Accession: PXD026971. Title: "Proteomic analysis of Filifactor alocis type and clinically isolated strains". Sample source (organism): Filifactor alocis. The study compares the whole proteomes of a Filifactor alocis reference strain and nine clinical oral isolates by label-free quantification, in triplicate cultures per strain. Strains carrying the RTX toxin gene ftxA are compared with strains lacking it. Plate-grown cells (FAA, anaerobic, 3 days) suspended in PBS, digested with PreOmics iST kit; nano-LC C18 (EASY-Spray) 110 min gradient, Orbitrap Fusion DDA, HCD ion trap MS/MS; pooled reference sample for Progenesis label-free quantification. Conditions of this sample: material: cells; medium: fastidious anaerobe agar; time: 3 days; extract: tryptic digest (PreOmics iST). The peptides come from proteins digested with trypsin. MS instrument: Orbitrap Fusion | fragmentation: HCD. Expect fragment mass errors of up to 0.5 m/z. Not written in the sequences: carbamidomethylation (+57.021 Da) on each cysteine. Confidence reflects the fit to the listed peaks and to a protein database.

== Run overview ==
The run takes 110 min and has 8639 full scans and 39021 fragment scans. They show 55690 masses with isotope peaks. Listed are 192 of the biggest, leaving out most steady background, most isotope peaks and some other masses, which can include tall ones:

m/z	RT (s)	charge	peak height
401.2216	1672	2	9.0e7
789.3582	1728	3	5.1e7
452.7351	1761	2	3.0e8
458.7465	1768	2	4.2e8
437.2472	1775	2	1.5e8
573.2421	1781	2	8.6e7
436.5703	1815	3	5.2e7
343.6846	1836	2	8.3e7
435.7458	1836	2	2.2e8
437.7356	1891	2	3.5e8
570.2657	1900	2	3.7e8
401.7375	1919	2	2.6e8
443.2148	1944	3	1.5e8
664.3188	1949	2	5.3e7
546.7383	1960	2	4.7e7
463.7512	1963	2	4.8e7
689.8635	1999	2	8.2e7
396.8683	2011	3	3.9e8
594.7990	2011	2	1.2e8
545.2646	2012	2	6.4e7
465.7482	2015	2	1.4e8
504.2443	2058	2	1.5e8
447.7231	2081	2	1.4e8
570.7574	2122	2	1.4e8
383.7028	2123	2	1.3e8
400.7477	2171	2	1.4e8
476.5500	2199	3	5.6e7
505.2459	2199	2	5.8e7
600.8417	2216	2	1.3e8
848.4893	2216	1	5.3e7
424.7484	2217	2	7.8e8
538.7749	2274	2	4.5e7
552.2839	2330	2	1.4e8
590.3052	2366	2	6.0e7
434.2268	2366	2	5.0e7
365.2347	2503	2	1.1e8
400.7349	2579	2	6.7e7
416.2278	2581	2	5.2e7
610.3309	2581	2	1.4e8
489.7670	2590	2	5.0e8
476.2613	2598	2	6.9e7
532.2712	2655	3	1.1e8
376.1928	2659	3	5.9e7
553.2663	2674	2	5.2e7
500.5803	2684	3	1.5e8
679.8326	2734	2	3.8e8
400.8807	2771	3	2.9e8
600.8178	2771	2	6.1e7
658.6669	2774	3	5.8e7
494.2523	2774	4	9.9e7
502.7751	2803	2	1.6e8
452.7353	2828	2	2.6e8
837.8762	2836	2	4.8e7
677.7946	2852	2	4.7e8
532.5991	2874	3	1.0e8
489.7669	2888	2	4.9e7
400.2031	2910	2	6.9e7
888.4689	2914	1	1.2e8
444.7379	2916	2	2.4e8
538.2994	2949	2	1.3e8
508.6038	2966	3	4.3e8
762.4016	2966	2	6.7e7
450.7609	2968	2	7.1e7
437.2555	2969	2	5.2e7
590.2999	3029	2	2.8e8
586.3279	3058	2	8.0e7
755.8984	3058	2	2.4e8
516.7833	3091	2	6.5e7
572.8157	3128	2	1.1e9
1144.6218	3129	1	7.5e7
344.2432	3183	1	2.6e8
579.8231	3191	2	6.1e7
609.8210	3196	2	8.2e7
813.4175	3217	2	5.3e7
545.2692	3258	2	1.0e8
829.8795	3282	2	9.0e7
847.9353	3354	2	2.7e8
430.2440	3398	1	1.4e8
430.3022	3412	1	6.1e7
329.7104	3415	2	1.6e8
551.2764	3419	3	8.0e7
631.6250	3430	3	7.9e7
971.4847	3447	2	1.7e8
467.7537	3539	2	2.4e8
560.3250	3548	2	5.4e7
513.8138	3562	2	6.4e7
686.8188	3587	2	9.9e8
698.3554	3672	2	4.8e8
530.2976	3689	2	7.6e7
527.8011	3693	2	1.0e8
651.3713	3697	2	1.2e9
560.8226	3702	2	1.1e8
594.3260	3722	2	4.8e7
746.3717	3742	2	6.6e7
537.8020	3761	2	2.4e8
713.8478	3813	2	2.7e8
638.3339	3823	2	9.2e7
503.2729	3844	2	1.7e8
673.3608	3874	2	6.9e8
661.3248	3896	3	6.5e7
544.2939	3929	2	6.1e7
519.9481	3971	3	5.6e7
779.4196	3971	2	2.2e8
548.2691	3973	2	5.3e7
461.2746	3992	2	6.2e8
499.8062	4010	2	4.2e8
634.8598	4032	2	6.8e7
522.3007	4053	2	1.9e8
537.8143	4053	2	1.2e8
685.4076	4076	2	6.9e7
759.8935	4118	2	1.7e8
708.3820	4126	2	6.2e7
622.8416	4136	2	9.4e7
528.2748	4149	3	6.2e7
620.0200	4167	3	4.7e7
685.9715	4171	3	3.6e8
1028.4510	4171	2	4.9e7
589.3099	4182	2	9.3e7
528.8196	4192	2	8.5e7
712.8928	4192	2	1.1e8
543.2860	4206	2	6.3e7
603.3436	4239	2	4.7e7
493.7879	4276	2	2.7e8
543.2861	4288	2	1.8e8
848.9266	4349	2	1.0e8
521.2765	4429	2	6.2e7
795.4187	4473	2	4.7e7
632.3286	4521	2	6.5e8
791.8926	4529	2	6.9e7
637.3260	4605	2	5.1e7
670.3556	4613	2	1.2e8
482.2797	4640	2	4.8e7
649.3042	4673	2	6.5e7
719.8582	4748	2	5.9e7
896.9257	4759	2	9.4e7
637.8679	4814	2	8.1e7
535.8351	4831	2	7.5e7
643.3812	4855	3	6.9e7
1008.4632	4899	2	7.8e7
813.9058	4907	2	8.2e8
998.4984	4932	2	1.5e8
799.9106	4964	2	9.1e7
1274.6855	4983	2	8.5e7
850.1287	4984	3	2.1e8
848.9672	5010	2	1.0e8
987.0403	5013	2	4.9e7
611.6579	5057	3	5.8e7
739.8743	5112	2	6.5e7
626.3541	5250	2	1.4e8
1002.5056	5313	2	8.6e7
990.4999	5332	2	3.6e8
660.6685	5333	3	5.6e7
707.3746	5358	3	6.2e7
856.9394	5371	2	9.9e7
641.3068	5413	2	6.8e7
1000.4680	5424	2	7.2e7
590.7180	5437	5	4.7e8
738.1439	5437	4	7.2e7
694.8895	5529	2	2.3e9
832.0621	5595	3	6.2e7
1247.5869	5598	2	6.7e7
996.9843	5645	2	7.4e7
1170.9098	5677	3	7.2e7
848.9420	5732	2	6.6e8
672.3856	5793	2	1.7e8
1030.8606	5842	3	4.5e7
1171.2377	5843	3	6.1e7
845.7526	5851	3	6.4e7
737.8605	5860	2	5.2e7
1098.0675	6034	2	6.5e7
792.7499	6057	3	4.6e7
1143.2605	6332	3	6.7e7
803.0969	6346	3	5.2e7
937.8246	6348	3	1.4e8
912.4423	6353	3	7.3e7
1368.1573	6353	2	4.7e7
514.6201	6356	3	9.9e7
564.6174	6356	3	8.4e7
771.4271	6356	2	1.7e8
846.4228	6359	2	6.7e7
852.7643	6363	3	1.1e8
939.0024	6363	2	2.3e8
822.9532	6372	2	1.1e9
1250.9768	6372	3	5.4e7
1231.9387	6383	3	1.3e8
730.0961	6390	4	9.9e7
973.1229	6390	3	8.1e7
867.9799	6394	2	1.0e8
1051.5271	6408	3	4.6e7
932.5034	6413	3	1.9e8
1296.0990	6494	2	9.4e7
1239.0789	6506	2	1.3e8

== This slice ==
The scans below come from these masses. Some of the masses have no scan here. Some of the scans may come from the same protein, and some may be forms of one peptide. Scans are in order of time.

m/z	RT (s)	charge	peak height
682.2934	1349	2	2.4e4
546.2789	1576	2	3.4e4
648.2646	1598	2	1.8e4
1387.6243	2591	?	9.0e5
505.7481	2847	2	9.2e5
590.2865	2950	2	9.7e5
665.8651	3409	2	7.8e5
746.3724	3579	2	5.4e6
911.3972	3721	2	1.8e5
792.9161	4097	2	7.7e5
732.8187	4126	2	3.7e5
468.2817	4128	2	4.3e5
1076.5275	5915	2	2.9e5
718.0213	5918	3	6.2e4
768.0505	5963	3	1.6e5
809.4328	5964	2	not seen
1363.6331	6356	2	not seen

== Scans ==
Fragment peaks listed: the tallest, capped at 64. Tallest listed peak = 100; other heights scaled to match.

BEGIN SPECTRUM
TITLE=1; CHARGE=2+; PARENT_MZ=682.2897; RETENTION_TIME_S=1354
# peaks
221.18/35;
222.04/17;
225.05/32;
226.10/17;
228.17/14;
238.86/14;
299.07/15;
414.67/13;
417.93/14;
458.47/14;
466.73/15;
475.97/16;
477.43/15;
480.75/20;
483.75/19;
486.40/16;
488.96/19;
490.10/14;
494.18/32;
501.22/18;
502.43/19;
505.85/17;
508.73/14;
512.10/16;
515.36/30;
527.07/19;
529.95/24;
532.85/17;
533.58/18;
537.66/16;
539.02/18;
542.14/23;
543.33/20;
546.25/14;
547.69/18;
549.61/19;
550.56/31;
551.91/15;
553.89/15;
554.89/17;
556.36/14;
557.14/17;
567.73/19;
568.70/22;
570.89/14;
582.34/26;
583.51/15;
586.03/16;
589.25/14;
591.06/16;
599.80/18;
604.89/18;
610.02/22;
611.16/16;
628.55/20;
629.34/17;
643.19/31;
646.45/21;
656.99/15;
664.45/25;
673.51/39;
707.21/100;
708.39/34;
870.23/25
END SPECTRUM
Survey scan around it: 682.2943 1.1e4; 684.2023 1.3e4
Proposed peptides: unassigned

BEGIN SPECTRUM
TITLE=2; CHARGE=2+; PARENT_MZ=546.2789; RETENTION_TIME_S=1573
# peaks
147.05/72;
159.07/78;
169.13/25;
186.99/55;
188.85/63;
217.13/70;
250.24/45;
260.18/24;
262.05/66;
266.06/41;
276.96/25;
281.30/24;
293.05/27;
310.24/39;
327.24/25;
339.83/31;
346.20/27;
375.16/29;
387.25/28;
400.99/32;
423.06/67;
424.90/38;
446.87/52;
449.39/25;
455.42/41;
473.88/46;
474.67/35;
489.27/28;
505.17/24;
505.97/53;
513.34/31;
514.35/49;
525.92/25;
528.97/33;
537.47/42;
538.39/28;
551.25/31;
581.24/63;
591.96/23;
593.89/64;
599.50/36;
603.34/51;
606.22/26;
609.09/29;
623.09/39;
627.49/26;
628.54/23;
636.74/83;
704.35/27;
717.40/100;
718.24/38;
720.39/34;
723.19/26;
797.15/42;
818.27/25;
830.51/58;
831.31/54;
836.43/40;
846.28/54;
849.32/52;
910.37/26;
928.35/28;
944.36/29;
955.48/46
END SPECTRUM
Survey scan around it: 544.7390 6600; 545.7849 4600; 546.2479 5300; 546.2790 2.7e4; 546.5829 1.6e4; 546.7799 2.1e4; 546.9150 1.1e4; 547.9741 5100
Proposed peptides:
- M[+15.9949]NLNNTQIK | 0.99
Peak labels: 717.40 is y6, 147.05 is y1, 262.05 is b2, 830.51 is y7, 603.34 is y5, 537.47 is prec-H2O(2+), 718.24 is y6 13C, 375.16 is b3, 928.35 is b8-NH3, 489.27 is y4, 704.35 is b6, 260.18 is y2

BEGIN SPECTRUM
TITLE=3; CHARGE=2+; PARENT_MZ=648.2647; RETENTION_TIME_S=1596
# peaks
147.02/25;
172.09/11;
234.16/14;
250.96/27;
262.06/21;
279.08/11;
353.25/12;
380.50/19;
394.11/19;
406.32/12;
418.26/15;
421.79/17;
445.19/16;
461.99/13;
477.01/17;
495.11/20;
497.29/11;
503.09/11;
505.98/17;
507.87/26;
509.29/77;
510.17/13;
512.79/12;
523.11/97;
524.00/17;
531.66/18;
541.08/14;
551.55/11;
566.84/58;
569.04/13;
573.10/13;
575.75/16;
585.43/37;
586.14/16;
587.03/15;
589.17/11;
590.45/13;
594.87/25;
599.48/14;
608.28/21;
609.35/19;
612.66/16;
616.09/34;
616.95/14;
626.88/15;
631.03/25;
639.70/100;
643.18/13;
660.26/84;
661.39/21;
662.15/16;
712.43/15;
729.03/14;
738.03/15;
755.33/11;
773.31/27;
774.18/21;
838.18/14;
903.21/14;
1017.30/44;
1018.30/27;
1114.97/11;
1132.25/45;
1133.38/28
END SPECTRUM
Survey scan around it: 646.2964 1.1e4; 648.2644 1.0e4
Proposed peptides:
- YDDEIHTCDK | 0.99
Peak labels: 523.11 is y4 or b4, 660.26 is y5, 509.29 is y8(2+), 566.84 is y9(2+), 1132.25 is y9, 1017.30 is y8, 1133.38 is y9 13C, 773.31 is y6, 250.96 is a2, 1018.30 is y8 13C, 147.02 is y1, 661.39 is y5 13C, 262.06 is y2, 495.11 is a4, 394.11 is b3, 643.18 is y5-NH3, 755.33 is y6-H2O or b6-H2O, 279.08 is b2

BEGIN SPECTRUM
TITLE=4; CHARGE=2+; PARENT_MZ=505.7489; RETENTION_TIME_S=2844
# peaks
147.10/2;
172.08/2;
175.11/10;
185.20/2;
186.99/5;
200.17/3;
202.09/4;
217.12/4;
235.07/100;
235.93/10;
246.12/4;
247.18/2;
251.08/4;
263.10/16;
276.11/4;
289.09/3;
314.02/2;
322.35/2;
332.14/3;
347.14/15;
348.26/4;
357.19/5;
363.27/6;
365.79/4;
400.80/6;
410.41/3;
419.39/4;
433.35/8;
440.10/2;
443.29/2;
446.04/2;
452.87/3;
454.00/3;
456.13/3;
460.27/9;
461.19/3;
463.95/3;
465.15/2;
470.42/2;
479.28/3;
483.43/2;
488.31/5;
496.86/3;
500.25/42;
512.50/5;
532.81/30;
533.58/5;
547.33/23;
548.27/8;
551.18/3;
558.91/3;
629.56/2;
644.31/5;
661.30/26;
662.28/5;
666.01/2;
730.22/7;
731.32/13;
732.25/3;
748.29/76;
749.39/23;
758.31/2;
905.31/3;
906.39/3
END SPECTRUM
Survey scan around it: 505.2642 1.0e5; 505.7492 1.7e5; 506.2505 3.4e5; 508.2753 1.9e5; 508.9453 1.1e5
Proposed peptides:
- DFSNSLATR | 0.99
Peak labels: 235.07 is a2, 748.29 is y7, 661.30 is y6, 749.39 is y7 13C, 547.33 is y5, 263.10 is b2, 347.14 is y3, 731.32 is y7-NH3, 175.11 is y1, 460.27 is y4, 548.27 is y5 13C, 644.31 is y6-NH3, 662.28 is y6 13C, 276.11 is y2, 732.25 is y7-NH3 13C, 332.14 is b3-H2O, 461.19 is y4 13C, 551.18 is b5, 443.29 is y4-NH3

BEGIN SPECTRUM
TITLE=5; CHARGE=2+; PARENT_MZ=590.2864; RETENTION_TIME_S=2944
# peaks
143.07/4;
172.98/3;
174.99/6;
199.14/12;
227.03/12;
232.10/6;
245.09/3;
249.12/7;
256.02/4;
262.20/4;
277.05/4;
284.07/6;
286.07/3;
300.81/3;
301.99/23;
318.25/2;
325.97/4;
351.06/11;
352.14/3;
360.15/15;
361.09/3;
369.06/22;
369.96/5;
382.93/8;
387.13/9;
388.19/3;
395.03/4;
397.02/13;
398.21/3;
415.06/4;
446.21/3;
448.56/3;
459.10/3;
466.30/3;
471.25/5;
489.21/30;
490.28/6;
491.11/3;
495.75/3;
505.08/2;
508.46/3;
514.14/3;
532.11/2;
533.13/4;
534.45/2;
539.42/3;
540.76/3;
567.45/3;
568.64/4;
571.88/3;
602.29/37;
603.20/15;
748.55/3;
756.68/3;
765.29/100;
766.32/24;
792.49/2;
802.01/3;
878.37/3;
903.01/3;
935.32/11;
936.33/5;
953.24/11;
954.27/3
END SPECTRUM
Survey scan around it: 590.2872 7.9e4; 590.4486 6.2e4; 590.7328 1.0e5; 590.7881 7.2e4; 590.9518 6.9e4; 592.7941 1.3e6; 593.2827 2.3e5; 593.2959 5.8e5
Proposed peptides:
- EDGIYLEQGR | 0.99
Peak labels: 765.29 is y6, 602.29 is y5, 489.21 is y4, 766.32 is y6 13C, 301.99 is b3, 360.15 is y3, 603.20 is y5 13C, 397.02 is b4-H2O, 227.03 is b2-H2O, 935.32 is y8, 387.13 is a4, 490.28 is y4 13C, 174.99 is y1, 284.07 is b3-H2O, 232.10 is y2, 471.25 is y4-H2O, 936.33 is y8 13C, 415.06 is b4, 361.09 is y3 13C, 878.37 is y7, 245.09 is b2, 398.21 is b4-H2O 13C

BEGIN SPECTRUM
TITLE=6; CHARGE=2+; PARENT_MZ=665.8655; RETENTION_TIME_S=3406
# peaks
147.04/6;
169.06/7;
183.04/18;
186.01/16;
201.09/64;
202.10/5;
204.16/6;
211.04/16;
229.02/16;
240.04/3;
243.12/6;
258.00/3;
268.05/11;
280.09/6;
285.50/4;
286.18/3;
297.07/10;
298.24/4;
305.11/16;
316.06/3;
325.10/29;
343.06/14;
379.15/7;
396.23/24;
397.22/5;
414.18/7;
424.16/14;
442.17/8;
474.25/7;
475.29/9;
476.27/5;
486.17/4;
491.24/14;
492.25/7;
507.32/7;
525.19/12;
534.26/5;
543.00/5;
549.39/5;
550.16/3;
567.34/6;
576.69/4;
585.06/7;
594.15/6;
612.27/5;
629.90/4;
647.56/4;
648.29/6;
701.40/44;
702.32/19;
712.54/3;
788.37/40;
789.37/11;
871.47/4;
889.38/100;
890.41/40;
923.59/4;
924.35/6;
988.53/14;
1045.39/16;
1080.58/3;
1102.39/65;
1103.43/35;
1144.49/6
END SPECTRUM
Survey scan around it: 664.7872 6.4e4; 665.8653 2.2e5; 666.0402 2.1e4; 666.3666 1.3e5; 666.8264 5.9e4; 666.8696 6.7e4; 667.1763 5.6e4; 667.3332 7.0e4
Proposed peptides:
- EVGGVTSPISVTGK | 0.99
Peak labels: 889.38 is y9, 1102.39 is y12, 201.09 is a2, 701.40 is y7, 788.37 is y8, 890.41 is y9 13C, 1103.43 is y12 13C, 325.10 is b4-H2O, 702.32 is y7 13C, 186.01 is y2-H2O, 229.02 is b2, 211.04 is b2-H2O, 305.11 is y3, 1045.39 is y11, 424.16 is b5-H2O, 988.53 is y10, 343.06 is b4, 491.24 is y5, 525.19 is b6-H2O, 789.37 is y8 13C, 268.05 is b3-H2O, 442.17 is b5, 474.25 is y5-NH3, 414.18 is a5, 147.04 is y1, 204.16 is y2, 612.27 is b7-H2O, 871.47 is y9-H2O, 258.00 is a3, 286.18 is b3

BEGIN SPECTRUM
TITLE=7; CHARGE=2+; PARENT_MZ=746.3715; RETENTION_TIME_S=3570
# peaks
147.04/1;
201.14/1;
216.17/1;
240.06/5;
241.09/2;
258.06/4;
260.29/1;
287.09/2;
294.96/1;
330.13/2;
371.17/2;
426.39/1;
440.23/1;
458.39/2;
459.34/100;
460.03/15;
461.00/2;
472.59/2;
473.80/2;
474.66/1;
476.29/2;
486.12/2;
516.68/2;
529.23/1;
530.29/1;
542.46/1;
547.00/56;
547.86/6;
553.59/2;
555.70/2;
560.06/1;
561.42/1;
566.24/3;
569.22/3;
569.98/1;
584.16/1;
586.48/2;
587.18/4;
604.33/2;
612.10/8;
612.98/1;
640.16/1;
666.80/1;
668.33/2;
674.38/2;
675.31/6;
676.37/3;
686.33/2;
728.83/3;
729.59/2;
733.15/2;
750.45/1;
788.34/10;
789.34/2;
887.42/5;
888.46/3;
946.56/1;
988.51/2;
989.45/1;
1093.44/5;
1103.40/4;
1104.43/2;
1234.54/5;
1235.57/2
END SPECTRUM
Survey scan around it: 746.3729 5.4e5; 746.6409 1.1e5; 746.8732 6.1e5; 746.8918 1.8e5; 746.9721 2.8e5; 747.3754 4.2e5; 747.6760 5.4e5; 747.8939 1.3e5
Proposed peptides:
- EQMDTVIAQSEIK | 0.99
Peak labels: 788.34 is y7, 675.31 is y6, 1234.54 is y11, 887.42 is y8, 240.06 is b2-H2O, 258.06 is b2, 1103.40 is b10, 676.37 is y6 13C, 486.12 is b4-H2O, 1235.57 is y11 13C, 988.51 is y9, 1104.43 is b10 13C, 989.45 is y9 13C

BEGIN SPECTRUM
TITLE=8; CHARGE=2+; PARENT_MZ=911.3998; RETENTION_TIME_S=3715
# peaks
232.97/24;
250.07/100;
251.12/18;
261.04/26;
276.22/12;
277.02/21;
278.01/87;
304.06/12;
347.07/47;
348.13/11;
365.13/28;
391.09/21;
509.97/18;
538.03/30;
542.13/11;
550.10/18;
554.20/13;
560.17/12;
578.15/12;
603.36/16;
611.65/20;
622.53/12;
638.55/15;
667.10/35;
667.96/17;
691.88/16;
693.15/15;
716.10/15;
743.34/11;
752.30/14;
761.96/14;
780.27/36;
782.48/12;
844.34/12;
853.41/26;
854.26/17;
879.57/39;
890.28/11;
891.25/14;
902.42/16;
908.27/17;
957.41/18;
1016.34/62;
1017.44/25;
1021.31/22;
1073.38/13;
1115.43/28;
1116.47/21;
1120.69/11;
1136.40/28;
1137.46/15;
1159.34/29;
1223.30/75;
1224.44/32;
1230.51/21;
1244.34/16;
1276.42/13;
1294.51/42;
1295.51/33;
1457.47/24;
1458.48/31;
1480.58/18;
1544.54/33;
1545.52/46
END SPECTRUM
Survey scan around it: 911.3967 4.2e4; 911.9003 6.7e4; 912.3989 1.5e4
Proposed peptides:
- NYSYASDLQLEM[+15.9949]DEK | 0.99
Peak labels: 250.07 is a2, 278.01 is b2, 1223.30 is y10, 347.07 is b3-H2O, 1294.51 is y11, 780.27 is y6, 667.10 is y5, 1544.54 is y13, 1295.51 is y11 13C, 1224.44 is y10 13C, 538.03 is y4, 1136.40 is y9, 365.13 is b3, 261.04 is b2-NH3, 1457.47 is y12, 1021.31 is y8, 391.09 is y3, 509.97 is b4-H2O, 908.27 is y7, 667.96 is y5 13C, 902.42 is prec-H2O(2+), 891.25 is y7-NH3, 1276.42 is y11-H2O, 276.22 is y2, 890.28 is y7-H2O

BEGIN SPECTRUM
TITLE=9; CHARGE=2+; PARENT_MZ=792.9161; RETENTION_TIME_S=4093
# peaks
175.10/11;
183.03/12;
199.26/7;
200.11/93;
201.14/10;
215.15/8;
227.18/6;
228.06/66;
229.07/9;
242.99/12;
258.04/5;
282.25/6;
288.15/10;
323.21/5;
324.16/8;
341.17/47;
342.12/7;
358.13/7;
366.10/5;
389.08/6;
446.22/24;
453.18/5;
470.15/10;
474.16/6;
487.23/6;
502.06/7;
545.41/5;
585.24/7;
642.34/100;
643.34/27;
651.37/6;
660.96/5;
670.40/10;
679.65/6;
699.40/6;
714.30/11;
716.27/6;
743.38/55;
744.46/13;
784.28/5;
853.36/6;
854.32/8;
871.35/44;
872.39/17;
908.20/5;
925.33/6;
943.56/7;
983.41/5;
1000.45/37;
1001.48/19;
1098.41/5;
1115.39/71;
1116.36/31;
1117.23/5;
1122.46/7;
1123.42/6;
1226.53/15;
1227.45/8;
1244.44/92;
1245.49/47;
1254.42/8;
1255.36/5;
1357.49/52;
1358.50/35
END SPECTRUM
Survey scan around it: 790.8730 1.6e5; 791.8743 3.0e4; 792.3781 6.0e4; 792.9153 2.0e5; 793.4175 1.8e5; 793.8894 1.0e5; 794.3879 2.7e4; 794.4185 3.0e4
Proposed peptides:
- NLLEDEQTPVGTLR | 0.99
Peak labels: 642.34 is y6, 200.11 is a2, 1244.44 is y11, 1115.39 is y10, 228.06 is b2, 743.38 is y7, 1357.49 is y12, 341.17 is b3, 1245.49 is y11 13C, 871.35 is y8, 1000.45 is y9, 1358.50 is y12 13C, 1116.36 is y10 13C, 643.34 is y6 13C, 446.22 is y4, 1001.48 is y9 13C, 872.39 is y8 13C, 1226.53 is y11-H2O, 744.46 is y7 13C, 175.10 is y1, 714.30 is b6, 288.15 is y2, 470.15 is b4, 670.40 is y12-H2O(2+), 1227.45 is y11-H2O 13C, 324.16 is b3-NH3, 854.32 is y8-NH3, 585.24 is b5, 1122.46 is b10-NH3, 389.08 is y3, 1123.42 is b10-NH3 13C, 925.33 is b8-H2O, 853.36 is y8-H2O, 545.41 is y5, 983.41 is y9-NH3, 1098.41 is y10-NH3, 323.21 is b3-H2O, 453.18 is b4-NH3

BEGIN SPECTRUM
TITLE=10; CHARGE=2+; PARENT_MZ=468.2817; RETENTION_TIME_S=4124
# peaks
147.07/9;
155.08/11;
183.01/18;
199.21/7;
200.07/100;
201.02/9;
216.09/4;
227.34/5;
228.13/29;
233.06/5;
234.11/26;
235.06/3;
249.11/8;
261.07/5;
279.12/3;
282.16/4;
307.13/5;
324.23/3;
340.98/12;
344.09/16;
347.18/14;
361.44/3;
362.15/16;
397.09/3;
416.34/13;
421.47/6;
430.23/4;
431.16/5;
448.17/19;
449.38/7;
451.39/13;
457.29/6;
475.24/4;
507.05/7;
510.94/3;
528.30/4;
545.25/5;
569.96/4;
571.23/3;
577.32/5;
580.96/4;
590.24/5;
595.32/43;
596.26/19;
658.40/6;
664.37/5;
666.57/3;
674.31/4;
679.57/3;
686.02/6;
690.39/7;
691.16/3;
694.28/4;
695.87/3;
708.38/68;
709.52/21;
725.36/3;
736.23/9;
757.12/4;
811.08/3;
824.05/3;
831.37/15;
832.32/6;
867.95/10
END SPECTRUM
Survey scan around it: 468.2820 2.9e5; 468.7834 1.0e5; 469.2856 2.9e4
Proposed peptides:
- NLLFTISK | 0.99
Peak labels: 200.07 is a2, 708.38 is y6, 595.32 is y5, 228.13 is b2, 234.11 is y2, 709.52 is y6 13C, 596.26 is y5 13C, 448.17 is y4, 347.18 is y3, 147.07 is y1, 690.39 is y6-H2O, 577.32 is y5-H2O, 431.16 is y4-NH3, 430.23 is y4-H2O, 571.23 is b5-H2O, 324.23 is b3-NH3

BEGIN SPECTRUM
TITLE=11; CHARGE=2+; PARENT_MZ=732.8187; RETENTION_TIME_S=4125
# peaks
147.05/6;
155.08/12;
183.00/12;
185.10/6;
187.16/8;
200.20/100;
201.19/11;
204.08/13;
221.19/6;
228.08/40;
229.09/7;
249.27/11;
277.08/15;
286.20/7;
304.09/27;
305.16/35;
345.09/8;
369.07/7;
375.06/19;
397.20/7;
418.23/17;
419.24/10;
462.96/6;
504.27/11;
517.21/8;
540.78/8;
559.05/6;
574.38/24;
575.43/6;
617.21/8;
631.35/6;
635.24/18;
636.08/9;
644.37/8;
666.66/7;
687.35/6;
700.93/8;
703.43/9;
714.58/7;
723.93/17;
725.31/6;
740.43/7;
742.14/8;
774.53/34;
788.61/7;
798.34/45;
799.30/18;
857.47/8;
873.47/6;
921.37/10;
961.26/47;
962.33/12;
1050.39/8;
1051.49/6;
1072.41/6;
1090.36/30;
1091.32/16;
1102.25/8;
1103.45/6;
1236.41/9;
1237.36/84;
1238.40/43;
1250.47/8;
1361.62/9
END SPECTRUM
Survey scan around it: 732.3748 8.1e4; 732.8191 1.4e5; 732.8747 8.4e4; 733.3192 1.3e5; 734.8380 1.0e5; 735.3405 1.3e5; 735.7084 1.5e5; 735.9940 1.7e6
Proposed peptides:
- NIFEYYSEDER | 0.99
Peak labels: 200.20 is a2, 1237.36 is y9, 961.26 is y7, 798.34 is y6, 1238.40 is y9 13C, 228.08 is b2, 1090.36 is y8, 304.09 is y2, 375.06 is b3, 635.24 is y5, 799.30 is y6 13C, 723.93 is prec-H2O(2+), 1091.32 is y8 13C, 962.33 is y7 13C, 504.27 is b4, 636.08 is y5 13C, 617.21 is y5-H2O, 286.20 is y2-H2O, 1072.41 is y8-H2O

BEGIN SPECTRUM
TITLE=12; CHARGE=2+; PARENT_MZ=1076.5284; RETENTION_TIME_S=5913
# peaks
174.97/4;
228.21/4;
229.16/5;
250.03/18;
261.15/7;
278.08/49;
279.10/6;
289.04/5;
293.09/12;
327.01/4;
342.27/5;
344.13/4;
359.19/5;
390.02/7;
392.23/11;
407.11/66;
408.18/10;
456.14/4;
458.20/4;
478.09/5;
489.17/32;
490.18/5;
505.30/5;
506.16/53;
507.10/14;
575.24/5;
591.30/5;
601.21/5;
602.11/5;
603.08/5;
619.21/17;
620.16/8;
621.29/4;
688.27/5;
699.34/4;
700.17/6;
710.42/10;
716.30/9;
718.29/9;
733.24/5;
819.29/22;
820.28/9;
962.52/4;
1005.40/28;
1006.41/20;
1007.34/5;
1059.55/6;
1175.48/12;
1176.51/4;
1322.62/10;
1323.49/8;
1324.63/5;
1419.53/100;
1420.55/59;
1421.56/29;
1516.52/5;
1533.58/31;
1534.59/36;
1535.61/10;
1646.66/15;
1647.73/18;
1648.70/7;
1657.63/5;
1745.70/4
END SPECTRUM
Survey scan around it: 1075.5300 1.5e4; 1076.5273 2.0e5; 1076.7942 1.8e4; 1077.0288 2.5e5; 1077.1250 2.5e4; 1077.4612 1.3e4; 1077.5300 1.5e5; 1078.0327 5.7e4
Proposed peptides:
- NYEVINPFVAWTNDSINR | 0.99
Peak labels: 1419.53 is y12, 407.11 is b3, 1420.55 is y12 13C, 506.16 is b4, 278.08 is b2, 1534.59 is y13 13C, 489.17 is y4, 1533.58 is y13, 1005.40 is y8, 819.29 is y7, 1006.41 is y8 13C, 250.03 is a2, 619.21 is b5, 1646.66 is y14 or b14-NH3, 507.10 is b4 13C, 1175.48 is y10, 408.18 is b3 13C, 710.42 is y12(2+), 1322.62 is y11, 718.29 is y6, 716.30 is b6-NH3, 820.28 is y7 13C, 620.16 is b5 13C, 1323.49 is y11 13C, 390.02 is b3-NH3, 700.17 is y6-H2O, 490.18 is y4 13C, 601.21 is b5-H2O, 733.24 is b6, 289.04 is y2, 591.30 is a5, 478.09 is a4, 174.97 is y1, 1176.51 is y10 13C, 1745.70 is y15

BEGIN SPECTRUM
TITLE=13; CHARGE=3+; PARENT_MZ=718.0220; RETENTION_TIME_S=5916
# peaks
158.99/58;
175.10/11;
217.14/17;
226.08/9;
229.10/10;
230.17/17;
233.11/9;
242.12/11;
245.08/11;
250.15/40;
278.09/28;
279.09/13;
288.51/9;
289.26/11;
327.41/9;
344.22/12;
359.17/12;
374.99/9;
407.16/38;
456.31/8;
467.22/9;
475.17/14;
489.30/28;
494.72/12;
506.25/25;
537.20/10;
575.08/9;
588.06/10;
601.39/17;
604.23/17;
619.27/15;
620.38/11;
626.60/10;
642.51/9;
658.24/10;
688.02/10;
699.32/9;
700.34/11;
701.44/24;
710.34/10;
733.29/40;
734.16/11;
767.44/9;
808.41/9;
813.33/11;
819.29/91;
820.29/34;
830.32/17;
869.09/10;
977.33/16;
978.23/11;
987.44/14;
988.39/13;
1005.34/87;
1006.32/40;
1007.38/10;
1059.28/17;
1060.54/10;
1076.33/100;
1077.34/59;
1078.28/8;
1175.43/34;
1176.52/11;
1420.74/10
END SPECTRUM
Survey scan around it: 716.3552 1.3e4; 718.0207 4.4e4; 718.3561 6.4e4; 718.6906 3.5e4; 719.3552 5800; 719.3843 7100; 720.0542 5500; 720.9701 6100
The same neutral mass as scan 12, at another charge and at about the same time. Recurring here: scan 12's b6, y1, y2, y4, y7, y8, y10 and y12(2+).
Proposed peptides:
- NYEVINPFVAWTNDSINR | 0.99
Peak labels: 1076.33 is y9 or b9, 819.29 is y7, 1005.34 is y8, 158.99 is W immonium, 1006.32 is y8 13C, 733.29 is b6, 250.15 is a2, 407.16 is b3, 820.29 is y7 13C, 1175.43 is y10, 489.30 is y4, 278.09 is b2, 506.25 is b4, 604.23 is y5, 830.32 is b7, 977.33 is b8, 619.27 is b5, 987.44 is y8-H2O, 813.33 is b7-NH3, 289.26 is y2, 700.34 is y6-H2O, 1176.52 is y10 13C, 245.08 is y4(2+), 734.16 is b6 13C, 978.23 is b8 13C, 175.10 is y1, 710.34 is y12(2+), 658.24 is b11-H2O(2+), 767.44 is y13(2+)

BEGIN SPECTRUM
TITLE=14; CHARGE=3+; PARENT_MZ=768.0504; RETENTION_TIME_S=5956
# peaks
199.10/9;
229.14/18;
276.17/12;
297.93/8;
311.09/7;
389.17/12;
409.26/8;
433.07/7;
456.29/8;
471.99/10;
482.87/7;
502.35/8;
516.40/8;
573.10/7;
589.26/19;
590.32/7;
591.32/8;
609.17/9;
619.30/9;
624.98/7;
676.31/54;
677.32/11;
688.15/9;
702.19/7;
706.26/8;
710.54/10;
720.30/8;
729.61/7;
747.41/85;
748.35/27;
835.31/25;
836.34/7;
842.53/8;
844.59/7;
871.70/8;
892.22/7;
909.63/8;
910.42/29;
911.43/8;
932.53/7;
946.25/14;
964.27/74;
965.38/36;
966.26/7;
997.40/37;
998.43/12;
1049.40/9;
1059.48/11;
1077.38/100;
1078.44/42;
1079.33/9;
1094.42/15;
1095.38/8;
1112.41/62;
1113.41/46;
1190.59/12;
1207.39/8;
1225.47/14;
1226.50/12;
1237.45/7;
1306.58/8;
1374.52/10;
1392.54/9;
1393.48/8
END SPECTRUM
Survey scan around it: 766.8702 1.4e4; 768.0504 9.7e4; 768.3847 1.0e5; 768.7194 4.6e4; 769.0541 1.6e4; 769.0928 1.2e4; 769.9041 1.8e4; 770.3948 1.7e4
Proposed peptides:
- KDDIFTDEIIDSYASSILEK | 0.99
Peak labels: 1077.38 is b9, 747.41 is y7, 964.27 is b8, 1112.41 is y10, 676.31 is y6, 1113.41 is y10 13C, 997.40 is y9, 965.38 is b8 13C, 910.42 is y8, 748.35 is y7 13C, 835.31 is b7, 589.26 is y5, 1094.42 is y10-H2O, 946.25 is b8-H2O, 1225.47 is y11, 998.43 is y9 13C, 389.17 is y3, 1226.50 is y11 13C, 1190.59 is b10, 276.17 is y2, 677.32 is y6 13C, 1059.48 is b9-H2O, 471.99 is b4, 1374.52 is b12-H2O, 619.30 is b5, 1392.54 is b12, 688.15 is b12-H2O(2+) or b12-NH3(2+), 1049.40 is a9, 591.32 is a5, 911.43 is y8 13C, 1095.38 is y10-H2O 13C, 1393.48 is b12 13C, 720.30 is b6, 842.53 is y15(2+), 502.35 is y4, 836.34 is b7 13C, 590.32 is y5 13C, 702.19 is b6-H2O, 482.87 is b8(2+)

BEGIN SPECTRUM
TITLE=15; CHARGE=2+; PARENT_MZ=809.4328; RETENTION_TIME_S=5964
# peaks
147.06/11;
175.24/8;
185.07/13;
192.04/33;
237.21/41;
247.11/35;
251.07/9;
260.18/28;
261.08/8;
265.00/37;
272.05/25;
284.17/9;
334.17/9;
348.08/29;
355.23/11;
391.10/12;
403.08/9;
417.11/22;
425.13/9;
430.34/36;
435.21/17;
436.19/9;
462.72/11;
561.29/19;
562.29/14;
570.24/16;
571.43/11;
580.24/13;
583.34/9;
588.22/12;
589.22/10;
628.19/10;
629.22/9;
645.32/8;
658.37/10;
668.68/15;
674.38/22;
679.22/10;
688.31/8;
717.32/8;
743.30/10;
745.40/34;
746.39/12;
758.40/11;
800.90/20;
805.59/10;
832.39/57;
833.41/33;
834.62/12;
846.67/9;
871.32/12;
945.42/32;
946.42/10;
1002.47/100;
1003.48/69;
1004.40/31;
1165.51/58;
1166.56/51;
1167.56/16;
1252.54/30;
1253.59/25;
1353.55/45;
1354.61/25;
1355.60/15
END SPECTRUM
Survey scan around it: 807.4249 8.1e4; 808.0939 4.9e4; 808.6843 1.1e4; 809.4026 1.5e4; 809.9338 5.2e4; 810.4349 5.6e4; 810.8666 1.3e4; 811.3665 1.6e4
Proposed peptides:
- YTTSYGLSALMGILK | 0.99
Peak labels: 1002.47 is y10, 1003.48 is y10 13C, 1165.51 is y11, 832.39 is y8, 1166.56 is y11 13C, 1353.55 is y13, 237.21 is a2, 265.00 is b2, 430.34 is y4, 247.11 is b2-H2O, 745.40 is y7, 833.41 is y8 13C, 945.42 is y9, 1252.54 is y12, 348.08 is b3-H2O, 260.18 is y2, 1253.59 is y12 13C, 1354.61 is y13 13C, 674.38 is y6, 561.29 is y5, 435.21 is b4-H2O, 588.22 is a5, 746.39 is y7 13C, 147.06 is y1, 355.23 is y3-H2O, 946.42 is y9 13C, 425.13 is a4, 583.34 is y11(2+), 645.32 is a6

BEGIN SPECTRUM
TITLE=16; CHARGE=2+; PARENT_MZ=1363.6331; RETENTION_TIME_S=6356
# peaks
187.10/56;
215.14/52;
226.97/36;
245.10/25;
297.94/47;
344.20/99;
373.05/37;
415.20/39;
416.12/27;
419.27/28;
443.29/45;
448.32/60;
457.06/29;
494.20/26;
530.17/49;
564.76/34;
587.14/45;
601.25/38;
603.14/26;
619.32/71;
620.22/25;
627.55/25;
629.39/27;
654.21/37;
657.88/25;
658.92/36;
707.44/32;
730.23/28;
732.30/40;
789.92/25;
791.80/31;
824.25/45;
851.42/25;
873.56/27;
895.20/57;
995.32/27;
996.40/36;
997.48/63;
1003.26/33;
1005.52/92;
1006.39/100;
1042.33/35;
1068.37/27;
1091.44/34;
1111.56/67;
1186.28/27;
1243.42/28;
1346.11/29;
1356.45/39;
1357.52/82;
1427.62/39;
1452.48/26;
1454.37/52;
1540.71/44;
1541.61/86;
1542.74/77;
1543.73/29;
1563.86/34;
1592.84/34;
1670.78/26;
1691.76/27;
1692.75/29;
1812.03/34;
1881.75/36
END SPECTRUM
Proposed peptides: unknown

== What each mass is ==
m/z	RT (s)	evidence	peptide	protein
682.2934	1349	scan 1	unassigned	-
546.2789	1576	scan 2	M[+15.9949]NLNNTQIK	glnA
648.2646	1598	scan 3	YDDEIHTCDK	glnA
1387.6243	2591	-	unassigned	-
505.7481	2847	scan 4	DFSNSLATR	glnA
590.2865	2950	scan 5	EDGIYLEQGR	glnA
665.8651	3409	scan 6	EVGGVTSPISVTGK	glnA
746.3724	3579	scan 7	EQMDTVIAQSEIK	Uncharacterized protein (D6GS58)
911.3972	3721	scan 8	NYSYASDLQLEM[+15.9949]DEK	glnA
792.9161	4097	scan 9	NLLEDEQTPVGTLR	glnA
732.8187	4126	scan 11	NIFEYYSEDER	glnA
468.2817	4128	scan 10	NLLFTISK	glnA
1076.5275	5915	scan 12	NYEVINPFVAWTNDSINR	glnA
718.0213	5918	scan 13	NYEVINPFVAWTNDSINR	glnA
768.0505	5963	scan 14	KDDIFTDEIIDSYASSILEK	glnA
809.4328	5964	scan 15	YTTSYGLSALMGILK	glnA
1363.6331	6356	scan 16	unassigned	-

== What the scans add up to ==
- Scans 2, 3, 4, 5, 6, 8, 9, 10, 11, 12, 13, 14 and 15: 12 peptides of glutamine synthetase (glnA, D6GSB7). These scans cover residues 1-17, 109-122, 242-255, 269-278, 340-372, 407-415, 464-473, 480-490, 520-539 and 609-623 of its 639 residues.